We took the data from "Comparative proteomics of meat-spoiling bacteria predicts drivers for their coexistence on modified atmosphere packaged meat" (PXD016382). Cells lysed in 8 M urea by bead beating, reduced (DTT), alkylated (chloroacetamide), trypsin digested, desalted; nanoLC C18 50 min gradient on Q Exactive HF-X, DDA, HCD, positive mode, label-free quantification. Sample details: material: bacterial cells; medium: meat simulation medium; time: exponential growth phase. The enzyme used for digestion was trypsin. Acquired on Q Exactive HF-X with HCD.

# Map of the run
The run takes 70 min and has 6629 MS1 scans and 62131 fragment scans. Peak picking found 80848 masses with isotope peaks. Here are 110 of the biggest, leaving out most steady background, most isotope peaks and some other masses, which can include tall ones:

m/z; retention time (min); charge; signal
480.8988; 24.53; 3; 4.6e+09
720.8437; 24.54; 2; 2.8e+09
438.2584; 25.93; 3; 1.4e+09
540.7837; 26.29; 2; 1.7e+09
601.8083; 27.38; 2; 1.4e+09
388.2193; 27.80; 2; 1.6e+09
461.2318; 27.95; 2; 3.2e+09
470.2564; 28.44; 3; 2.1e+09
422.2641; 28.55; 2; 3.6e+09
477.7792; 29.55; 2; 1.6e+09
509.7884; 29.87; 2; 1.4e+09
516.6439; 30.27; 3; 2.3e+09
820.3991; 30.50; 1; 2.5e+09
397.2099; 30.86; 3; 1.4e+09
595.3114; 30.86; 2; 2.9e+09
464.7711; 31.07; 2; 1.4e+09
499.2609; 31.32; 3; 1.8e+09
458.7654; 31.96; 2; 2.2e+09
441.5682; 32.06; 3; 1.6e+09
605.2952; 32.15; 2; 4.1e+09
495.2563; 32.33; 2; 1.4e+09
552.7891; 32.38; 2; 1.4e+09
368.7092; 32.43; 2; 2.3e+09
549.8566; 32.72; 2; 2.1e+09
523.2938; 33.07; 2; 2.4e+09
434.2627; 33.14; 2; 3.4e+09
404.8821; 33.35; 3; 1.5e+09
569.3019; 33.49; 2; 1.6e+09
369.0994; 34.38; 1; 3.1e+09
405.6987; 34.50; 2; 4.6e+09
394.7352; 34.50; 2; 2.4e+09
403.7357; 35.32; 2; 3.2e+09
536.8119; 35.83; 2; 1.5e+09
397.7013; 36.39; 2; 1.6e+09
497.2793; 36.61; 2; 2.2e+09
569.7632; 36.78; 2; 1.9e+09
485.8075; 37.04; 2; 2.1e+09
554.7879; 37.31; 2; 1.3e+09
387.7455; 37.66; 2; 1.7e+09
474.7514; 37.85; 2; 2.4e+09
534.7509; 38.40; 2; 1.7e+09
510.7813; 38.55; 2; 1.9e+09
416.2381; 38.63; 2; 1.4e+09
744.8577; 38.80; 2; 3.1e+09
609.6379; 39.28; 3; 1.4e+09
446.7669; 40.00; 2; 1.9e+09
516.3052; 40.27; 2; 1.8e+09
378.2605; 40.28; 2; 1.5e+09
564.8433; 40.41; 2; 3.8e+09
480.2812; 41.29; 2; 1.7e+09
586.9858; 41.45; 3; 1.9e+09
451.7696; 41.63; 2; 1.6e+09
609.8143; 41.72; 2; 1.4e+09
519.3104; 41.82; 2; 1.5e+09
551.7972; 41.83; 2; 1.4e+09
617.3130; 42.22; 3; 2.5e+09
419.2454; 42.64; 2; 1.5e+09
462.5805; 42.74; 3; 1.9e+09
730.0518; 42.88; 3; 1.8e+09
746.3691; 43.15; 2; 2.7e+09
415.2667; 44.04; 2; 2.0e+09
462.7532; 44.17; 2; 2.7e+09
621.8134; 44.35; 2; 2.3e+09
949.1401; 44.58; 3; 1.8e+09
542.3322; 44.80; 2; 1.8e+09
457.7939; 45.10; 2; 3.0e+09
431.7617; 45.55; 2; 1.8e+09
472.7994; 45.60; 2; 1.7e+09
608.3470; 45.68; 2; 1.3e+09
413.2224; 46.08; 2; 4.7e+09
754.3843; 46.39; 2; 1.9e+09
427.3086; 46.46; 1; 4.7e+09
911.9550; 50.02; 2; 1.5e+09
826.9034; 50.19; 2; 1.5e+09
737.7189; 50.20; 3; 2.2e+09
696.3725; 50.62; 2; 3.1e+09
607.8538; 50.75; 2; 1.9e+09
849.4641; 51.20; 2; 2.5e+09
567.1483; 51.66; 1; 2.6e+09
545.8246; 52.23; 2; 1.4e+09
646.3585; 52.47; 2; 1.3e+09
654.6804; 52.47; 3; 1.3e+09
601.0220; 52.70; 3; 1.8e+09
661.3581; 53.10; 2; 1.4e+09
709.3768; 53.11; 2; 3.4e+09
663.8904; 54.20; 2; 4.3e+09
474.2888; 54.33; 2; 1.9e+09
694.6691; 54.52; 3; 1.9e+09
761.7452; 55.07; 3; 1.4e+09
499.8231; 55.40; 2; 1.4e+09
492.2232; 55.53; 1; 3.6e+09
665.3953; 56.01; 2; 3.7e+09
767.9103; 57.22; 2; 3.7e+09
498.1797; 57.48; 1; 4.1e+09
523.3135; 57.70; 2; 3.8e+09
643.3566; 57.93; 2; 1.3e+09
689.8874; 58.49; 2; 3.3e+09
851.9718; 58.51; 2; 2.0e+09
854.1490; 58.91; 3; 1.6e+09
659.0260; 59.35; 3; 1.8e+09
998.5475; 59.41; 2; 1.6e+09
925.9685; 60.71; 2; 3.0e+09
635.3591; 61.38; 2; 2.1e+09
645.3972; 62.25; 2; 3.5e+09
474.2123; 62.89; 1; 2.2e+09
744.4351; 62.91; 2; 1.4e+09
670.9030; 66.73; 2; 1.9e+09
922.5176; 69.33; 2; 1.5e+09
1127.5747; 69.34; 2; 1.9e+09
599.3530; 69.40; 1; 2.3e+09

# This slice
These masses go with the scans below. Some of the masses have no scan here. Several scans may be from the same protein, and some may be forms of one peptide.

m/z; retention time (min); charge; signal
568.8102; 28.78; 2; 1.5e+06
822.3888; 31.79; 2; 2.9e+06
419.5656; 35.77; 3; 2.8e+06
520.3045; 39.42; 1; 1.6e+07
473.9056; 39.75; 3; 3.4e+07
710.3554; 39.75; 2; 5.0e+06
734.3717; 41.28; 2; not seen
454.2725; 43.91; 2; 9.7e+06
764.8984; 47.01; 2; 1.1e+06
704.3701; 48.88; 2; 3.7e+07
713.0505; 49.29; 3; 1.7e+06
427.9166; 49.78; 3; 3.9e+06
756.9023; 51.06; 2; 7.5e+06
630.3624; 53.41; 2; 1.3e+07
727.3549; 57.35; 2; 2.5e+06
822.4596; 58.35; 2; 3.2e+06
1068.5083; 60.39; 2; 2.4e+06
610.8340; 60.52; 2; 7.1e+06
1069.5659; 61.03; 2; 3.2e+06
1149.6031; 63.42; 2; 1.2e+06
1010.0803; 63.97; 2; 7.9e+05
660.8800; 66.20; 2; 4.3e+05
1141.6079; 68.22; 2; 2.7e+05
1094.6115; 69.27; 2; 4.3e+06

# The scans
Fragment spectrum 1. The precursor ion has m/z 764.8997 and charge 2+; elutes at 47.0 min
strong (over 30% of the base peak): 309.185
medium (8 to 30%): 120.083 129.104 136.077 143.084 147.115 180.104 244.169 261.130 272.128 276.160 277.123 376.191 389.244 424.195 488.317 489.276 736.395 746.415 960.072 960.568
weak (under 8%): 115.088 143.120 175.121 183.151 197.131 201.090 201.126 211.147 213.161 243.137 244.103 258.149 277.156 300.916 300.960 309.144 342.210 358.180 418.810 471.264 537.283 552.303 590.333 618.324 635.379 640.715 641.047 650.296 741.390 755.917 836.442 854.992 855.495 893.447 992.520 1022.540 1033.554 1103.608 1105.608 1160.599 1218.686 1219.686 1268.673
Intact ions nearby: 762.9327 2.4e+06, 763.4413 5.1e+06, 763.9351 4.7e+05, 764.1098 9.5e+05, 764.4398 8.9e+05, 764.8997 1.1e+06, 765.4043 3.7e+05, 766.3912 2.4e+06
Peak identities: y1-H2O 129.104, imm. Y 136.077, y1 147.115, b2-CH4SO 197.131, y2 244.169, b2 261.130, b3 424.195, y4-NH3 489.276, b4 537.283, y5-NH3 618.324, y8 893.447, y9 992.520, y10 1105.608, y11 1268.673
Peptide: IM[Oxidation]YLVGSNEYVPK - 0.99

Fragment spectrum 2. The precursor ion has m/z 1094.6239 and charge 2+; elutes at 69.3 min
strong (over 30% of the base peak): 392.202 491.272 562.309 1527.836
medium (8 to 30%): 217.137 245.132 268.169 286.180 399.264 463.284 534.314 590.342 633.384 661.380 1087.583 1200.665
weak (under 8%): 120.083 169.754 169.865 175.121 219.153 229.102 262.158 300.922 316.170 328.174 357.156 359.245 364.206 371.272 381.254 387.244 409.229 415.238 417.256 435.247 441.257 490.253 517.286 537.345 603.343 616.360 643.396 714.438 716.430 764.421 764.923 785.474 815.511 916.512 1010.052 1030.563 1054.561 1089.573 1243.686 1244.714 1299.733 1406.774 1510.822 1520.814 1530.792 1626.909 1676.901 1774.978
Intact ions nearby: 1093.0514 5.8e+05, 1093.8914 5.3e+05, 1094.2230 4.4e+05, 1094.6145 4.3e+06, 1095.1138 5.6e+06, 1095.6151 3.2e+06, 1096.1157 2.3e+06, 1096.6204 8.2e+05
Peak identities: b3-H2O 268.169, b3 286.180, a4 371.272, b4-H2O 381.254, b4 399.264, y4 490.253, y5 603.343, y6 716.430, y7 815.511, y11 1243.686, y12 1406.774, y13 1520.814, y15 1676.901
Peptide: IATLLGVNYDEALVIIDEVK - 0.90

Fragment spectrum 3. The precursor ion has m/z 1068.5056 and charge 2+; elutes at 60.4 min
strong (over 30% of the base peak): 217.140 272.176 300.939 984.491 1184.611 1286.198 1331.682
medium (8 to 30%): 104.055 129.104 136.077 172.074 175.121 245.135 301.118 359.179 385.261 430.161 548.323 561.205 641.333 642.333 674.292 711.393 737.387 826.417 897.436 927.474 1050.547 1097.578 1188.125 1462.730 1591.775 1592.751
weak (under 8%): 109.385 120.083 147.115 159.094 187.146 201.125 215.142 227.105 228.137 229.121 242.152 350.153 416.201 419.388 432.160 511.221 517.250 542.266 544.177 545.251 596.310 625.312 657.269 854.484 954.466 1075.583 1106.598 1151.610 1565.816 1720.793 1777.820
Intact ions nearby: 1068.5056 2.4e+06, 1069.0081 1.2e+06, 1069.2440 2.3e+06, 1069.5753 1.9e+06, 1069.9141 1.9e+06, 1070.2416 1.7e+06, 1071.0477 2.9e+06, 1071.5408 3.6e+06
Peak identities: imm. M 104.055, imm. F 120.083, imm. Y 136.077, internal-NG 172.074, y1 175.121, internal-SI 201.125, a2 217.140, internal-IN 228.137, b2 245.135, y2 272.176, internal-NGE 301.118, b3 359.179, y3 385.261, b4 416.201, internal-NGEE 430.161, a5 517.250, b5 545.251, y4 548.323, b6-NH3 657.269, b6 674.292, y5 711.393, y6 826.417, y7 927.474, y8 984.491, y9 1097.578, y10 1184.611, y11 1331.682, y12 1462.730, y13 1591.775, y14 1720.793, y15 1777.820
Peptide: MINGEEMFSIGTDYYLPR - 0.99

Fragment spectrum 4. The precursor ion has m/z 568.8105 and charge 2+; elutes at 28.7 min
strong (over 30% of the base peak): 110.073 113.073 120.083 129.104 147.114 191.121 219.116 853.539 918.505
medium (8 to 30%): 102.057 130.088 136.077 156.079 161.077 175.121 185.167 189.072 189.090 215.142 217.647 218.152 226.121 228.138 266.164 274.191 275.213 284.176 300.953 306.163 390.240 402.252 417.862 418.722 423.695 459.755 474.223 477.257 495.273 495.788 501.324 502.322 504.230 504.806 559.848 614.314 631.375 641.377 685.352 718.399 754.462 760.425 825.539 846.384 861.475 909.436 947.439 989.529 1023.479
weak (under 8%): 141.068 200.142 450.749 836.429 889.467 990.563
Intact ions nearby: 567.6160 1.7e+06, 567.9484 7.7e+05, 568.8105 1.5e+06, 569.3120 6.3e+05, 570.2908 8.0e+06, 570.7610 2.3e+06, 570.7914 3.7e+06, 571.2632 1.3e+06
Peak identities: imm. E 102.057, imm. F 120.083, y1-H2O 129.104, y1-NH3 130.088, y1 147.114, a2 191.121, b2 219.116, y2 275.213, y3 390.240, y8-H2O^2+ 450.749, y8^2+ 459.755, y9^2+ 495.273, y5 631.375, y6 760.425, y7 861.475, y8 918.505, y9 989.529
Peptide: FAGTELQDKK - 0.99

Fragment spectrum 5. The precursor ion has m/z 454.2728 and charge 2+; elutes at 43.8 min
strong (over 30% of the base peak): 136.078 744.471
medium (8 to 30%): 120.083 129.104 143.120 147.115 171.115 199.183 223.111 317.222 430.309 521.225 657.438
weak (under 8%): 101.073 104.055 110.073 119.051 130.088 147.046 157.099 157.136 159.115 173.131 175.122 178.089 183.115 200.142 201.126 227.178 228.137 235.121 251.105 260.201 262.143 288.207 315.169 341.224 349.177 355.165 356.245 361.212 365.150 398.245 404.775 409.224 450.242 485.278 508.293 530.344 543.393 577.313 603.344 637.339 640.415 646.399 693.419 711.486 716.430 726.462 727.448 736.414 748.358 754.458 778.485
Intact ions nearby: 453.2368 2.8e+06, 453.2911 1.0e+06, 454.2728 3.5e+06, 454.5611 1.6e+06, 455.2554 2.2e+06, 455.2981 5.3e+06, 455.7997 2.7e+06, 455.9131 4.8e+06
Peak identities: y1-H2O 129.104, y1-NH3 130.088, imm. Y 136.078, internal-IG-CO 143.120, y1 147.115, internal-IG 171.115, internal-LI-CO 199.183, internal-NL-CO 200.142, a2 223.111, internal-LI 227.178, internal-NL 228.137, b2 251.105, y2 260.201, internal-SNL 315.169, y3 317.222, internal-NLI 341.224, b3 365.150, internal-NLIG 398.245, y4 430.309, y5 543.393, y6-NH3 640.415, y6 657.438, y7-H2O 726.462, y7-NH3 727.448, y7 744.471
Peptide: YSNLIGIK - 0.99

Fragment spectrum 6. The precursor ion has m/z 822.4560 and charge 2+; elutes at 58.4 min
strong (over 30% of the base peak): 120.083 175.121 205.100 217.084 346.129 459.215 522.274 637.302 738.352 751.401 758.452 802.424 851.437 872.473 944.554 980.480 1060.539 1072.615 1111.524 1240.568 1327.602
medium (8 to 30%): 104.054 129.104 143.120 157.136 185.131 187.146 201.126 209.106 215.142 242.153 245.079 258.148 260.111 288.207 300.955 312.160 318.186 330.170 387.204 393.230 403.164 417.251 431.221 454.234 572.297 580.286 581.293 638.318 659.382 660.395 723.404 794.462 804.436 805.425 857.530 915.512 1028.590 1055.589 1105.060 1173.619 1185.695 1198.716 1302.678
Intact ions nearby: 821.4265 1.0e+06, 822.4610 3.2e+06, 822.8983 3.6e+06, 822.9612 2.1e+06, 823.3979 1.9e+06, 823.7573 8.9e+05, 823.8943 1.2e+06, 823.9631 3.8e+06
Peak identities: y1 175.121, a2 187.146, b2 215.142, y2 288.207, b3-H2O 312.160, b3 330.170, internal-TDE 346.129, y3 417.251, a4 431.221, b4 459.215, b5 572.297, y5 659.382, y6 758.452, y8 944.554, y9-NH3 1055.589, y9 1072.615, y10 1185.695
Peptide: ITDEIQSVVEIELR - 0.99

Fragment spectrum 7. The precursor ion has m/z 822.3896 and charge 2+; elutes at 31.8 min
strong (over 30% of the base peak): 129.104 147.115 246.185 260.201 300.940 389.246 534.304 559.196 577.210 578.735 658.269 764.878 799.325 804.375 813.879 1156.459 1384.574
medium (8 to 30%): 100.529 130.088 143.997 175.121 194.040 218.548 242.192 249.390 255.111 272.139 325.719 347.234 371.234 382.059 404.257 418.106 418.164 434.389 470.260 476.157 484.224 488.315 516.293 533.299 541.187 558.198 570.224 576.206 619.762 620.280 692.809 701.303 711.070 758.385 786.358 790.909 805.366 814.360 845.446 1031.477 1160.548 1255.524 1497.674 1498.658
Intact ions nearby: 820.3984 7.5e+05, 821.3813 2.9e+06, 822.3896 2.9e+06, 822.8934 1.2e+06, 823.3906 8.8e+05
Peak identities: y1-H2O 129.104, y1-NH3 130.088, y1 147.115, y2-H2O 242.192, b2-NH3 255.111, y2 260.201, b2 272.139, y3-H2O 371.234, y3 389.246, b4 484.224, y4 488.315, b10-NH3^2+ 570.224, b10^2+ 578.735, b11-NH3^2+ 619.762, y13^2+ 764.878, b7 799.325, prec-NH3^2+ 813.879, y7 845.446, b10 1156.459, y10 1160.548, b11 1255.524, b12 1384.574, b13 1497.674
Peptide: DRPDEADQNDVELK - 0.99

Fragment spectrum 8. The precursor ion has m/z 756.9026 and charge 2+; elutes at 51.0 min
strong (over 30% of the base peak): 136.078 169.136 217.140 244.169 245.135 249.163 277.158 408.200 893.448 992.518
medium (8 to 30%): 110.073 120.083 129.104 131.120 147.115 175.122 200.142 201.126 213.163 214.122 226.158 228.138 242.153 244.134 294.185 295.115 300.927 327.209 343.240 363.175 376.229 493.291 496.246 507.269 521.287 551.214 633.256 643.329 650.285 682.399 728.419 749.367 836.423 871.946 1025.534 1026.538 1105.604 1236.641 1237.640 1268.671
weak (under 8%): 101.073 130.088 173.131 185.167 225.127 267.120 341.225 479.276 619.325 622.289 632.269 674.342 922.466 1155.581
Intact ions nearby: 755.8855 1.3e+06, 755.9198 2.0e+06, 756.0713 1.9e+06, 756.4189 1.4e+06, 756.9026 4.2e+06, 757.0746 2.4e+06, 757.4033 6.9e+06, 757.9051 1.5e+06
Compared with scan 1, the neutral mass is about 15.99 Da lighter. Recurring here: scan 1's y1, y2, y8, y9, y10 and y11. Moved by the same mass: scan 1's b2 to 245.135, b3 to 408.200, b4 to 521.287.
Peak identities: y1-H2O 129.104, y1-NH3 130.088, imm. Y 136.078, y1 147.115, internal-LV-CO 185.167, internal-LV 213.163, a2 217.140, y2-H2O 226.158, internal-VGS 244.134, y2 244.169, b2 245.135, internal-YL-CO 249.163, internal-MY-CO 267.120, internal-YL 277.158, internal-MY 295.115, y3 343.240, internal-YLV 376.229, b3 408.200, a4 493.291, internal-MYLV 507.269, b4 521.287, y7 836.423, y8 893.448, y9 992.518, y10 1105.604, y11 1268.671
Peptide: IMYLVGSNEYVPK - 0.99
Further peaks fit a co-eluting peptide: LQVTVM[Oxidation]TIQPNDDIGLEVHK/3 at m/z 756.07, with b2 242.153, b3 341.225, y6 682.399, y9 1025.534, y11 1236.641

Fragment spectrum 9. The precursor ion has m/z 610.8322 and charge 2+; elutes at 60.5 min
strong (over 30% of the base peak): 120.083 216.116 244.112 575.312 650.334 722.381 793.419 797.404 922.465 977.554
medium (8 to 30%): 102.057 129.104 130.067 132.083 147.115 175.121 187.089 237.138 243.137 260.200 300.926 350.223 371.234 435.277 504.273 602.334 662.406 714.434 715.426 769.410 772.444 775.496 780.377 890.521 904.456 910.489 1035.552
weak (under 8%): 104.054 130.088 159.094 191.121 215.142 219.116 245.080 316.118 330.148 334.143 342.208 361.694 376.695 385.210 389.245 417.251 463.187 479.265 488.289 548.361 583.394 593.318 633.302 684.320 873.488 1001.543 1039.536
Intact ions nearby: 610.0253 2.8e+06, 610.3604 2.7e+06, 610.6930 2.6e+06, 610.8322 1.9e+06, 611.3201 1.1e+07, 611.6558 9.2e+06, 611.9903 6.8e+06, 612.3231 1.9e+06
Peak identities: imm. F 120.083, imm. W 159.094, y1 175.121, a2 216.116, b2 244.112, y3 435.277, y4 548.361, y5 662.406, y6 775.496, y7-NH3 873.488, y7 890.521, y8 977.554
Peptide: GWSDLNIFIR - 0.99
Further peaks fit a co-eluting peptide: VHIENGFIEAFADELK/3 at m/z 611.32, with y1 147.115, b2 237.138, y2 260.200, b3 350.223, y3 389.245, b4 479.265, y4 504.273, y5 575.312, b6 650.334, y6 722.381, y7 793.419, b7 797.404, b8 910.489, y8 922.465, y9 1035.552, b9 1039.536

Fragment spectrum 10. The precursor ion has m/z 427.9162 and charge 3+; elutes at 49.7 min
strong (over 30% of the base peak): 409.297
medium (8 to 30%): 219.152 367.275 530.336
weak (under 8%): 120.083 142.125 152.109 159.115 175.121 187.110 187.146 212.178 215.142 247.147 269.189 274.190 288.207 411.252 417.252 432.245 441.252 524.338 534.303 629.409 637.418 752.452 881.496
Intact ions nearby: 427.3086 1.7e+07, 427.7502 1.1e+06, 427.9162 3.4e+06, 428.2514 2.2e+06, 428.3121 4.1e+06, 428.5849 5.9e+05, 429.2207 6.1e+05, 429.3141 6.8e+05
Peak identities: y1 175.121, a2 187.146, b2 215.142, y2 274.190, y3 411.252, y7-H2O^2+ 432.245, y7^2+ 441.252, y4 524.338, y9^2+ 534.303, y5 637.418, y6 752.452, y7 881.496
Peptide: LTSVEDIIHVR - 0.90

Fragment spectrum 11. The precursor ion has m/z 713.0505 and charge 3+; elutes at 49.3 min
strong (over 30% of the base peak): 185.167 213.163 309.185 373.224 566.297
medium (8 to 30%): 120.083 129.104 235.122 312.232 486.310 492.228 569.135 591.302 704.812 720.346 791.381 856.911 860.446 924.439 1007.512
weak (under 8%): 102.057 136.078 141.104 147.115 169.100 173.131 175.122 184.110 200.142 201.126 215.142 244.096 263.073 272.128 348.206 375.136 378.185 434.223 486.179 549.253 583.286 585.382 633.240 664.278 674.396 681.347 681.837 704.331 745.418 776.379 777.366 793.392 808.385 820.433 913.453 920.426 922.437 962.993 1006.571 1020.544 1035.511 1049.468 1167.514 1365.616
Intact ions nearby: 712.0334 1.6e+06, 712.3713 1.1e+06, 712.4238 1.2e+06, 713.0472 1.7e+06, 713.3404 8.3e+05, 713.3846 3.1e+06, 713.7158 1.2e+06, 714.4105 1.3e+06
Peak identities: imm. E 102.057, y1-H2O 129.104, y1 147.115, a2 185.167, y2-H2O 200.142, y2-NH3 201.126, b2 213.163, b3 312.232, internal-LPH 348.206, y3 378.185, y4 492.228, y5 591.302, y6 720.346, y7 791.381, y15^2+ 808.385, y16^2+ 856.911, y17^2+ 913.453, y8 920.426, y18^2+ 962.993, y9 1049.468, y13 1365.616
Peptide: VLVLPHLGASTEEAEVNC[Carbamidomethyl]AK - 0.99

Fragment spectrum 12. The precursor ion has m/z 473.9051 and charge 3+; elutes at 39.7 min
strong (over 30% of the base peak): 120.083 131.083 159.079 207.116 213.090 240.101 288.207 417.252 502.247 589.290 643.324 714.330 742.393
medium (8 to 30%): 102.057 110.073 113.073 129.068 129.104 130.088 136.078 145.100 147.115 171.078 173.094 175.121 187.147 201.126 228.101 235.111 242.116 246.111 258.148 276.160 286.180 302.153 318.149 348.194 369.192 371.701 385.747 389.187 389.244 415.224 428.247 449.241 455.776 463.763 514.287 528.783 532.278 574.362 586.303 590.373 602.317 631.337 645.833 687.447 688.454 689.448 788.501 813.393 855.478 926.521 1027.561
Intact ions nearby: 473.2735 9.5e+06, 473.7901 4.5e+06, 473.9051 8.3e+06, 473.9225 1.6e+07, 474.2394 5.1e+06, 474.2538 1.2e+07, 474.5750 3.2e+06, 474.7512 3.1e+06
Peak identities: a1 102.057, imm. F 120.083, y1 175.121, y2 288.207, internal-RPD 369.192, y3 417.252, b4-H2O 502.247, y9^2+ 528.783, y4 532.278, y10^2+ 602.317, y11^2+ 645.833, b6-H2O 714.330, b7-H2O 813.393
Peptide: ESFRPDVGDEIR - 0.99
Further peaks fit a co-eluting peptide: TGSFTALVGHTGSGK/3 at m/z 473.92, with y1 147.115, b2 159.079, b3 246.111, y4 348.194, y5 449.241, y6 586.303, y7 643.324, y8 742.393, y9 855.478, y10 926.521, y11 1027.561

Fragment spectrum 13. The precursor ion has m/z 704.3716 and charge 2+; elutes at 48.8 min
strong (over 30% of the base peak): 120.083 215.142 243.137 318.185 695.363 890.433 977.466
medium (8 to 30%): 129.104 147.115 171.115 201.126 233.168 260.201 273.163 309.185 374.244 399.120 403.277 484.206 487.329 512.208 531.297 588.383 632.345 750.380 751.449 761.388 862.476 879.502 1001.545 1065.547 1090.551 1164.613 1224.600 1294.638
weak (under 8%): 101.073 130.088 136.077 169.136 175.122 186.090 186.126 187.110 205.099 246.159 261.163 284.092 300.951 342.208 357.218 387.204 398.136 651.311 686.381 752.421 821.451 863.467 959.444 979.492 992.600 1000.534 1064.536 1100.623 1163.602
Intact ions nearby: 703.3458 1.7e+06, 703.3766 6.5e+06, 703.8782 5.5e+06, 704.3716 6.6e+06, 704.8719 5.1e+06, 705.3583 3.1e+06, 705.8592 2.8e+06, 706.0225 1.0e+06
Peak identities: imm. F 120.083, b2 171.115, y1 175.122, internal-LS 201.126, internal-GF 205.099, internal-FL-CO 233.168, y2 246.159, internal-FL 261.163, b3 318.185, y5 531.297, y6 632.345, prec-H2O^2+ 695.363, y7 761.388, y8 890.433, y9 977.466, y10 1090.551, y12 1294.638
Peptide: IGFLSEETGEVAR - 0.99
Further peaks fit a co-eluting peptide: QGDDLQYTLNLK/2 at m/z 704.36, with y1 147.115, b2 186.090, y2 260.201, y3 374.244, y4 487.329, y5 588.383, y6 751.449, y7 879.502

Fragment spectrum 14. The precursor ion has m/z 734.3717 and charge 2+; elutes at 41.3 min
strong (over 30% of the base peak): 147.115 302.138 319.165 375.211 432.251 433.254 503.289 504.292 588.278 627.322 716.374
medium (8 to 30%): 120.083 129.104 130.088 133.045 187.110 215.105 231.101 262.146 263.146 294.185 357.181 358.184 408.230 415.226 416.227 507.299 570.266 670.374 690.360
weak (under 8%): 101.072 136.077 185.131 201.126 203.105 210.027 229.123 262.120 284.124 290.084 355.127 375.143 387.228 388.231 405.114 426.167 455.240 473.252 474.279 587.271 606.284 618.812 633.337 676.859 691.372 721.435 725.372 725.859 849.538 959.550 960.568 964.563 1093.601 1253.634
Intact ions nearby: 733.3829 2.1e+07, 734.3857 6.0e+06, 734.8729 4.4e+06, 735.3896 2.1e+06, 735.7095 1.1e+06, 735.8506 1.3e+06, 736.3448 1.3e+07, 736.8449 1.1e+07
Peak identities: imm. F 120.083, y1-H2O 129.104, y1-NH3 130.088, imm. C(cam) 133.045, y1 147.115, a2 187.110, b2 215.105, y2 294.185, b3 375.143, internal-C[Carbamidomethyl]ED 405.114, y3 408.230, internal-IVNF 474.279, y4 507.299, y10-NH3^2+ 618.812, y10^2+ 627.322, y11^2+ 676.859, y6 721.435, prec-H2O^2+ 725.372, prec-NH3^2+ 725.859, y7 849.538, y8 964.563, y9 1093.601, y10 1253.634
Peptide: DVC[Carbamidomethyl]EDKTIVNFK - 0.99

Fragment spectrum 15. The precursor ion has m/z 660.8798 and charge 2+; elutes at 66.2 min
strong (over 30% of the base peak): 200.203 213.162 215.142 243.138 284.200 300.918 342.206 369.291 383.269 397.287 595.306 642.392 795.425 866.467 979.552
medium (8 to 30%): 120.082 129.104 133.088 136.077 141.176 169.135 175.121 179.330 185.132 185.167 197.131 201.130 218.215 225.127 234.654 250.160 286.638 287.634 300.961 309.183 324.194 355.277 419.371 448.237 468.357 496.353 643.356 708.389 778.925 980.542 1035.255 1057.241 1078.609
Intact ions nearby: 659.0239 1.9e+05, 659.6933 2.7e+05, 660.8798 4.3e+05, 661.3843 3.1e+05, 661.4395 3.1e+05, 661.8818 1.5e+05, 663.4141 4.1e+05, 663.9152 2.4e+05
Peak identities: imm. F 120.082, y1 175.121, internal-LA 185.132, internal-LV-CO 185.167, internal-LV 213.162, a2 215.142, b2-H2O 225.127, b2 243.138, internal-VLA 284.200, b3-H2O 324.194, b3 342.206, internal-LVLA 397.287, y4 448.237, y5 595.306, y6 708.389, y7 795.425, y8 866.467, y9 979.552, y10 1078.609
Peptide: ELVLASLFMAAR - 0.99

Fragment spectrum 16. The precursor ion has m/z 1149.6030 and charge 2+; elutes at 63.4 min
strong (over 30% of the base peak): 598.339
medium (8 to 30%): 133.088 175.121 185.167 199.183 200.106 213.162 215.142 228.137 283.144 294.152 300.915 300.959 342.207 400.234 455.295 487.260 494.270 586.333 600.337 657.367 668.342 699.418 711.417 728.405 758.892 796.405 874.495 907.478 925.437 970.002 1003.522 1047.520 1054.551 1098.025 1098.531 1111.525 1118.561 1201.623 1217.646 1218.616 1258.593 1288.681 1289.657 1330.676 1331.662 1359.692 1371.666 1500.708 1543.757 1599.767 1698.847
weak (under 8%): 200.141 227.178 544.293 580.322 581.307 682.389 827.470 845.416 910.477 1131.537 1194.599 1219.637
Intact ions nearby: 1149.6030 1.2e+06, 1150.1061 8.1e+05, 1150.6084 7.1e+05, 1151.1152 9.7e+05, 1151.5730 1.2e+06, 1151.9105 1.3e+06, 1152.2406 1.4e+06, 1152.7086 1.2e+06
Peak identities: a2 199.183, b2 227.178, y2 294.152, internal-VEI 342.207, y4 494.270, y5 581.307, b6 600.337, y6 668.342, b7-NH3 682.389, b7 699.418, y7 796.405, b9-NH3 910.477, y8 925.437, y9-CH4SO 1047.520, y9 1111.525, y10-CH4SO 1194.599, y10 1258.593, y11 1371.666, y12 1500.708, y13 1599.767, y14 1698.847
Peptide: LLTNSAVVEIFWEQSSSIM[Oxidation]K - 0.99

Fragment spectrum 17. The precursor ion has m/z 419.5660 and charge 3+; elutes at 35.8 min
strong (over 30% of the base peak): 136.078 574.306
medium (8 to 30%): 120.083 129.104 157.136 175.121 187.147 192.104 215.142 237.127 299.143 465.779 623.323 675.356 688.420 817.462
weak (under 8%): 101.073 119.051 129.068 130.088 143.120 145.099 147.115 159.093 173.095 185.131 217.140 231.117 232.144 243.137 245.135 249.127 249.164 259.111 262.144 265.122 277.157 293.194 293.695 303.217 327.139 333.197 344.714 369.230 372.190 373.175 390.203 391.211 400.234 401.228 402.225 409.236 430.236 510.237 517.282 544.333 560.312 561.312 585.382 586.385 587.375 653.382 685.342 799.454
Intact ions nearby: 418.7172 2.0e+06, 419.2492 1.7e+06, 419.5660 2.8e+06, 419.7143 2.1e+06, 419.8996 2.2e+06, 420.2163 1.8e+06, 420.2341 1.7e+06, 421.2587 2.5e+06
Peak identities: imm. Y 136.078, y1 175.121, a2 299.143, y2 303.217, b2 327.139, y6^2+ 344.714, y7-H2O^2+ 400.234, y7^2+ 409.236, y8^2+ 465.779, y5 587.375, y6 688.420, y7-H2O 799.454, y7 817.462
Peptide: YYLETGNIKR - 0.99

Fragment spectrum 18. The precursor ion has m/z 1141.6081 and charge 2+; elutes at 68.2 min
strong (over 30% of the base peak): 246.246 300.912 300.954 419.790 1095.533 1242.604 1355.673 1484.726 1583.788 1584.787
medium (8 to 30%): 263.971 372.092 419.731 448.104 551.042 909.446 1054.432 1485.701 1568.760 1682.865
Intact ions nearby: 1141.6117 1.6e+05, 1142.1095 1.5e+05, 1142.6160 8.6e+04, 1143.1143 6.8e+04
Compared with scan 16, the neutral mass is about 15.99 Da lighter. Shifted by that mass: scan 16's y8 to 909.446, y9 to 1095.533, y10 to 1242.604, y11 to 1355.673, y12 to 1484.726.
Peak identities: y8 909.446, y9 1095.533, y10 1242.604, y11 1355.673, y12 1484.726, y13 1583.788, y13 isotope 1584.787, y14 1682.865
Peptide: LLTNSAVVEIFWEQSSSIMK - 0.90

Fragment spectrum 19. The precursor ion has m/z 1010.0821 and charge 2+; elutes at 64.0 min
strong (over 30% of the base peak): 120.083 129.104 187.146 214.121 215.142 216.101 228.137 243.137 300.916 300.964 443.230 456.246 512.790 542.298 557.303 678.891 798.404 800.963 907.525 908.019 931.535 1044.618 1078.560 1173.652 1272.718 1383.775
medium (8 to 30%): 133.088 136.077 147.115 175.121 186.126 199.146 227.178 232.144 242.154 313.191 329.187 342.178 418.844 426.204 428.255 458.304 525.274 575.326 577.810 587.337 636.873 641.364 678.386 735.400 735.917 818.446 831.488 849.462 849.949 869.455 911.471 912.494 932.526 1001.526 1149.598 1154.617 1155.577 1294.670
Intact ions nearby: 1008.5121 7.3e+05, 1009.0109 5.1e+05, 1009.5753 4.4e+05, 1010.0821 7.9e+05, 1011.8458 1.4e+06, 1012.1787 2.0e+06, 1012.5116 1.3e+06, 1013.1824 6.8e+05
Peak identities: imm. F 120.083, a2 187.146, b2 215.142, internal-NVV 313.191, internal-TNL 329.187, internal-NLN 342.178, b4 428.255, internal-TNLN 443.230, b5-H2O 557.303, b5 575.326, b10^2+ 587.337, b11^2+ 636.873, b12-H2O^2+ 678.386, b12-NH3^2+ 678.891, b13-H2O^2+ 735.400, b13-NH3^2+ 735.917, b14^2+ 800.963, b7 818.446, b15-NH3^2+ 849.462, b16^2+ 907.525, b16^2+ isotope 908.019, b8 931.535, b9 1044.618, b10 1173.652, b11 1272.718
Peptide: TIVNFKDIIEVTNLNVVS via the M+1 peak - 0.98

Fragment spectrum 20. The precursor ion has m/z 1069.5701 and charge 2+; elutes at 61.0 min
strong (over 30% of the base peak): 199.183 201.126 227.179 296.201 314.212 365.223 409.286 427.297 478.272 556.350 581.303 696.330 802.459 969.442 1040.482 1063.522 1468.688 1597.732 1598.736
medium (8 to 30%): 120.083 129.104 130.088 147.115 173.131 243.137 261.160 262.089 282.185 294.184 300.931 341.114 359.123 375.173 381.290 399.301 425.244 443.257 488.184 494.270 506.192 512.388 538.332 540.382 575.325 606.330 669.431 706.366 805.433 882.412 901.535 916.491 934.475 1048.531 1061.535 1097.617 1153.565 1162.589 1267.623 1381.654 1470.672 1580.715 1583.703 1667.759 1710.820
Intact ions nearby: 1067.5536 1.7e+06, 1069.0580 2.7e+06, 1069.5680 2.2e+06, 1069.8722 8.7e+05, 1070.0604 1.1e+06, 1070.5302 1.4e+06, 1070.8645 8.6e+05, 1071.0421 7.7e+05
Peak identities: imm. F 120.083, y1-H2O 129.104, y1-NH3 130.088, y1 147.115, internal-IS-CO 173.131, a2 199.183, internal-IS 201.126, b2 227.179, internal-IE 243.137, y2 294.184, b3-H2O 296.201, b3 314.212, y3 365.223, a4 399.301, b4-H2O 409.286, b4 427.297, internal-SLIE 443.257, y4 494.270, a5 512.388, b5 540.382, y5 581.303, b6 669.431, y6 696.330, y7 882.412, y8 969.442, y9 1040.482, y10 1153.565, y11 1267.623, y12 1381.654, y13 1468.688, y14-NH3 1580.715, y14 1597.732, y14 isotope 1598.736, y15 1710.820
Peptide: LISLIESNNLASWDSEAFK via the M+1 peak - 0.90

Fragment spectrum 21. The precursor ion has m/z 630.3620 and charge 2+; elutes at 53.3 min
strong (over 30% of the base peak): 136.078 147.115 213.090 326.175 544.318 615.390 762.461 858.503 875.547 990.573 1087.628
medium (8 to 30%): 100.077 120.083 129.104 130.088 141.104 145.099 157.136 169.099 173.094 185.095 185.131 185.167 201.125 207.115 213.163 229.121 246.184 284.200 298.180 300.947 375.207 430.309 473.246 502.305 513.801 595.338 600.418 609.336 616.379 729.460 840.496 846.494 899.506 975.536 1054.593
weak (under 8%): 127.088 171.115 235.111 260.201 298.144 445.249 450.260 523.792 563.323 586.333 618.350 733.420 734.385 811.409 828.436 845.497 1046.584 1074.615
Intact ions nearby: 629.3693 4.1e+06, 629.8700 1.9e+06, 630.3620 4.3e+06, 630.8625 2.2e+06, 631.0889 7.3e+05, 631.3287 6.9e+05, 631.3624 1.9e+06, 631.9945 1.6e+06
Peak identities: imm. F 120.083, y1-H2O 129.104, y1-NH3 130.088, a2 145.099, y1 147.115, b2 173.094, internal-PD-CO 185.095, internal-DI-CO 201.125, internal-PD 213.090, internal-DI 229.121, y2 260.201, internal-PDI 326.175, internal-FLN 375.207, internal-PDIF 473.246, y4 502.305, y9^2+ 544.318, y10-NH3^2+ 586.333, y5 615.390, y6 762.461, y7 875.547, y8 990.573, y9 1087.628
Peptide: ATPDIFLNQIK - 0.99

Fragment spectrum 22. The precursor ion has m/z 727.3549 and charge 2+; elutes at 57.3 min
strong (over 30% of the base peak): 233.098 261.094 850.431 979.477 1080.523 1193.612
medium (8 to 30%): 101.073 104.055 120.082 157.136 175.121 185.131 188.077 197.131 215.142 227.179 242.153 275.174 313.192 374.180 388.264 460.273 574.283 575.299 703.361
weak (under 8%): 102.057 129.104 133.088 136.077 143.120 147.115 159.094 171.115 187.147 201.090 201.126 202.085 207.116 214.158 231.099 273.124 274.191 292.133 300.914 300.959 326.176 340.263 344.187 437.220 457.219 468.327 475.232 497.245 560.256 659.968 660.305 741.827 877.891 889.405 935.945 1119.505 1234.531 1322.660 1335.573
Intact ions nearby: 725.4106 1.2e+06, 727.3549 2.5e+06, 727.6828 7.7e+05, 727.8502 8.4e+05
Peak identities: imm. Q 101.073, imm. E 102.057, imm. M 104.055, imm. F 120.082, imm. W 159.094, y1 175.121, internal-IT-CO 187.147, internal-IT-H2O 197.131, internal-IT 215.142, internal-TE 231.099, a2 233.098, b2 261.094, y2 274.191, internal-EIT-H2O 326.176, internal-EIT 344.187, b3 374.180, b4-H2O 457.219, y3 460.273, b4 475.232, y4 575.299, y5 703.361, y6 850.431, y7 979.477, y8 1080.523, y9 1193.612, y10 1322.660
Peptide: MEITEFQDWVR - 0.99

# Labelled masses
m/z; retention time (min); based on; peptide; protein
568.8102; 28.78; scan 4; FAGTELQDKK; D-3-phosphoglycerate dehydrogenase (A0AAW9JU40)
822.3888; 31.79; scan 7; DRPDEADQNDVELK; MazG-like family protein (A0AAW9JW59)
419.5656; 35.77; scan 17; YYLETGNIKR; D-3-phosphoglycerate dehydrogenase (A0AAW9JU40)
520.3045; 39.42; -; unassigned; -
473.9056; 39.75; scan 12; ESFRPDVGDEIR; DUF2187 domain-containing protein (A0AAW9K4Q1)
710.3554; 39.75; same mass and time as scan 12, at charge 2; ESFRPDVGDEIR; DUF2187 domain-containing protein (A0AAW9K4Q1)
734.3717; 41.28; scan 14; DVC[Carbamidomethyl]EDKTIVNFK; DUF2187 domain-containing protein (A0AAW9K4Q1)
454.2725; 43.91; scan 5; YSNLIGIK; Glycoside hydrolase family 73 protein (A0AAW9K0Z7)
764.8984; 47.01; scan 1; IM[Oxidation]YLVGSNEYVPK; Glycoside hydrolase family 73 protein (A0AAW9K0Z7)
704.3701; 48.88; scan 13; IGFLSEETGEVAR; MazG-like family protein (A0AAW9JW59)
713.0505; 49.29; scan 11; VLVLPHLGASTEEAEVNC[Carbamidomethyl]AK; D-3-phosphoglycerate dehydrogenase (A0AAW9JU40)
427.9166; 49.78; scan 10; LTSVEDIIHVR; D-3-phosphoglycerate dehydrogenase (A0AAW9JU40)
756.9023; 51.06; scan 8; IMYLVGSNEYVPK; Glycoside hydrolase family 73 protein (A0AAW9K0Z7)
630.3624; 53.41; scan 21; ATPDIFLNQIK; Glycoside hydrolase family 73 protein (A0AAW9K0Z7)
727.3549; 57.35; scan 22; MEITEFQDWVR; MazG-like family protein (A0AAW9JW59)
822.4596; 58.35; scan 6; ITDEIQSVVEIELR; DUF2187 domain-containing protein (A0AAW9K4Q1)
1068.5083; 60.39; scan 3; MINGEEMFSIGTDYYLPR; Glycoside hydrolase family 73 protein (A0AAW9K0Z7)
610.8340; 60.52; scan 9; GWSDLNIFIR; MazG-like family protein (A0AAW9JW59)
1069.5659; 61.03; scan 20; LISLIESNNLASWDSEAFK via the M+1 peak; Glycoside hydrolase family 73 protein (A0AAW9K0Z7)
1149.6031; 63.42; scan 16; LLTNSAVVEIFWEQSSSIM[Oxidation]K; DUF2187 domain-containing protein (A0AAW9K4Q1)
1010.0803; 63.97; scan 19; TIVNFKDIIEVTNLNVVS via the M+1 peak; DUF2187 domain-containing protein (A0AAW9K4Q1)
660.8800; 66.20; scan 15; ELVLASLFMAAR; D-3-phosphoglycerate dehydrogenase (A0AAW9JU40)
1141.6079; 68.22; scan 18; LLTNSAVVEIFWEQSSSIMK; DUF2187 domain-containing protein (A0AAW9K4Q1)
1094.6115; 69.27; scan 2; IATLLGVNYDEALVIIDEVK; DUF2187 domain-containing protein (A0AAW9K4Q1)

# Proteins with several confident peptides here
- Scans 1, 3, 5, 8, 20 and 21: 5 peptides of Glycoside hydrolase family 73 protein (RAK27_02115, A0AAW9K0Z7). These scans cover residues 57-67, 160-167, 191-209, 263-280 and 332-344 of its 353 residues.
- Scans 2, 6, 12, 14, 16, 18 and 19: 6 peptides of DUF2187 domain-containing protein (RAK27_06160, A0AAW9K4Q1). These scans cover residues 5-18, 26-57 and 72-115 of its 115 residues.
- Scans 4, 10, 11, 15 and 17: 5 peptides of D-3-phosphoglycerate dehydrogenase (RAK27_00855, A0AAW9JU40). These scans cover residues 89-100, 130-139, 267-286, 294-303 and 378-388 of its 397 residues.
- Scans 7, 9, 13 and 22: 4 peptides of MazG-like family protein (RAK27_14295, A0AAW9JW59). These scans cover residues 1-11, 18-40 and 50-63 of its 106 residues.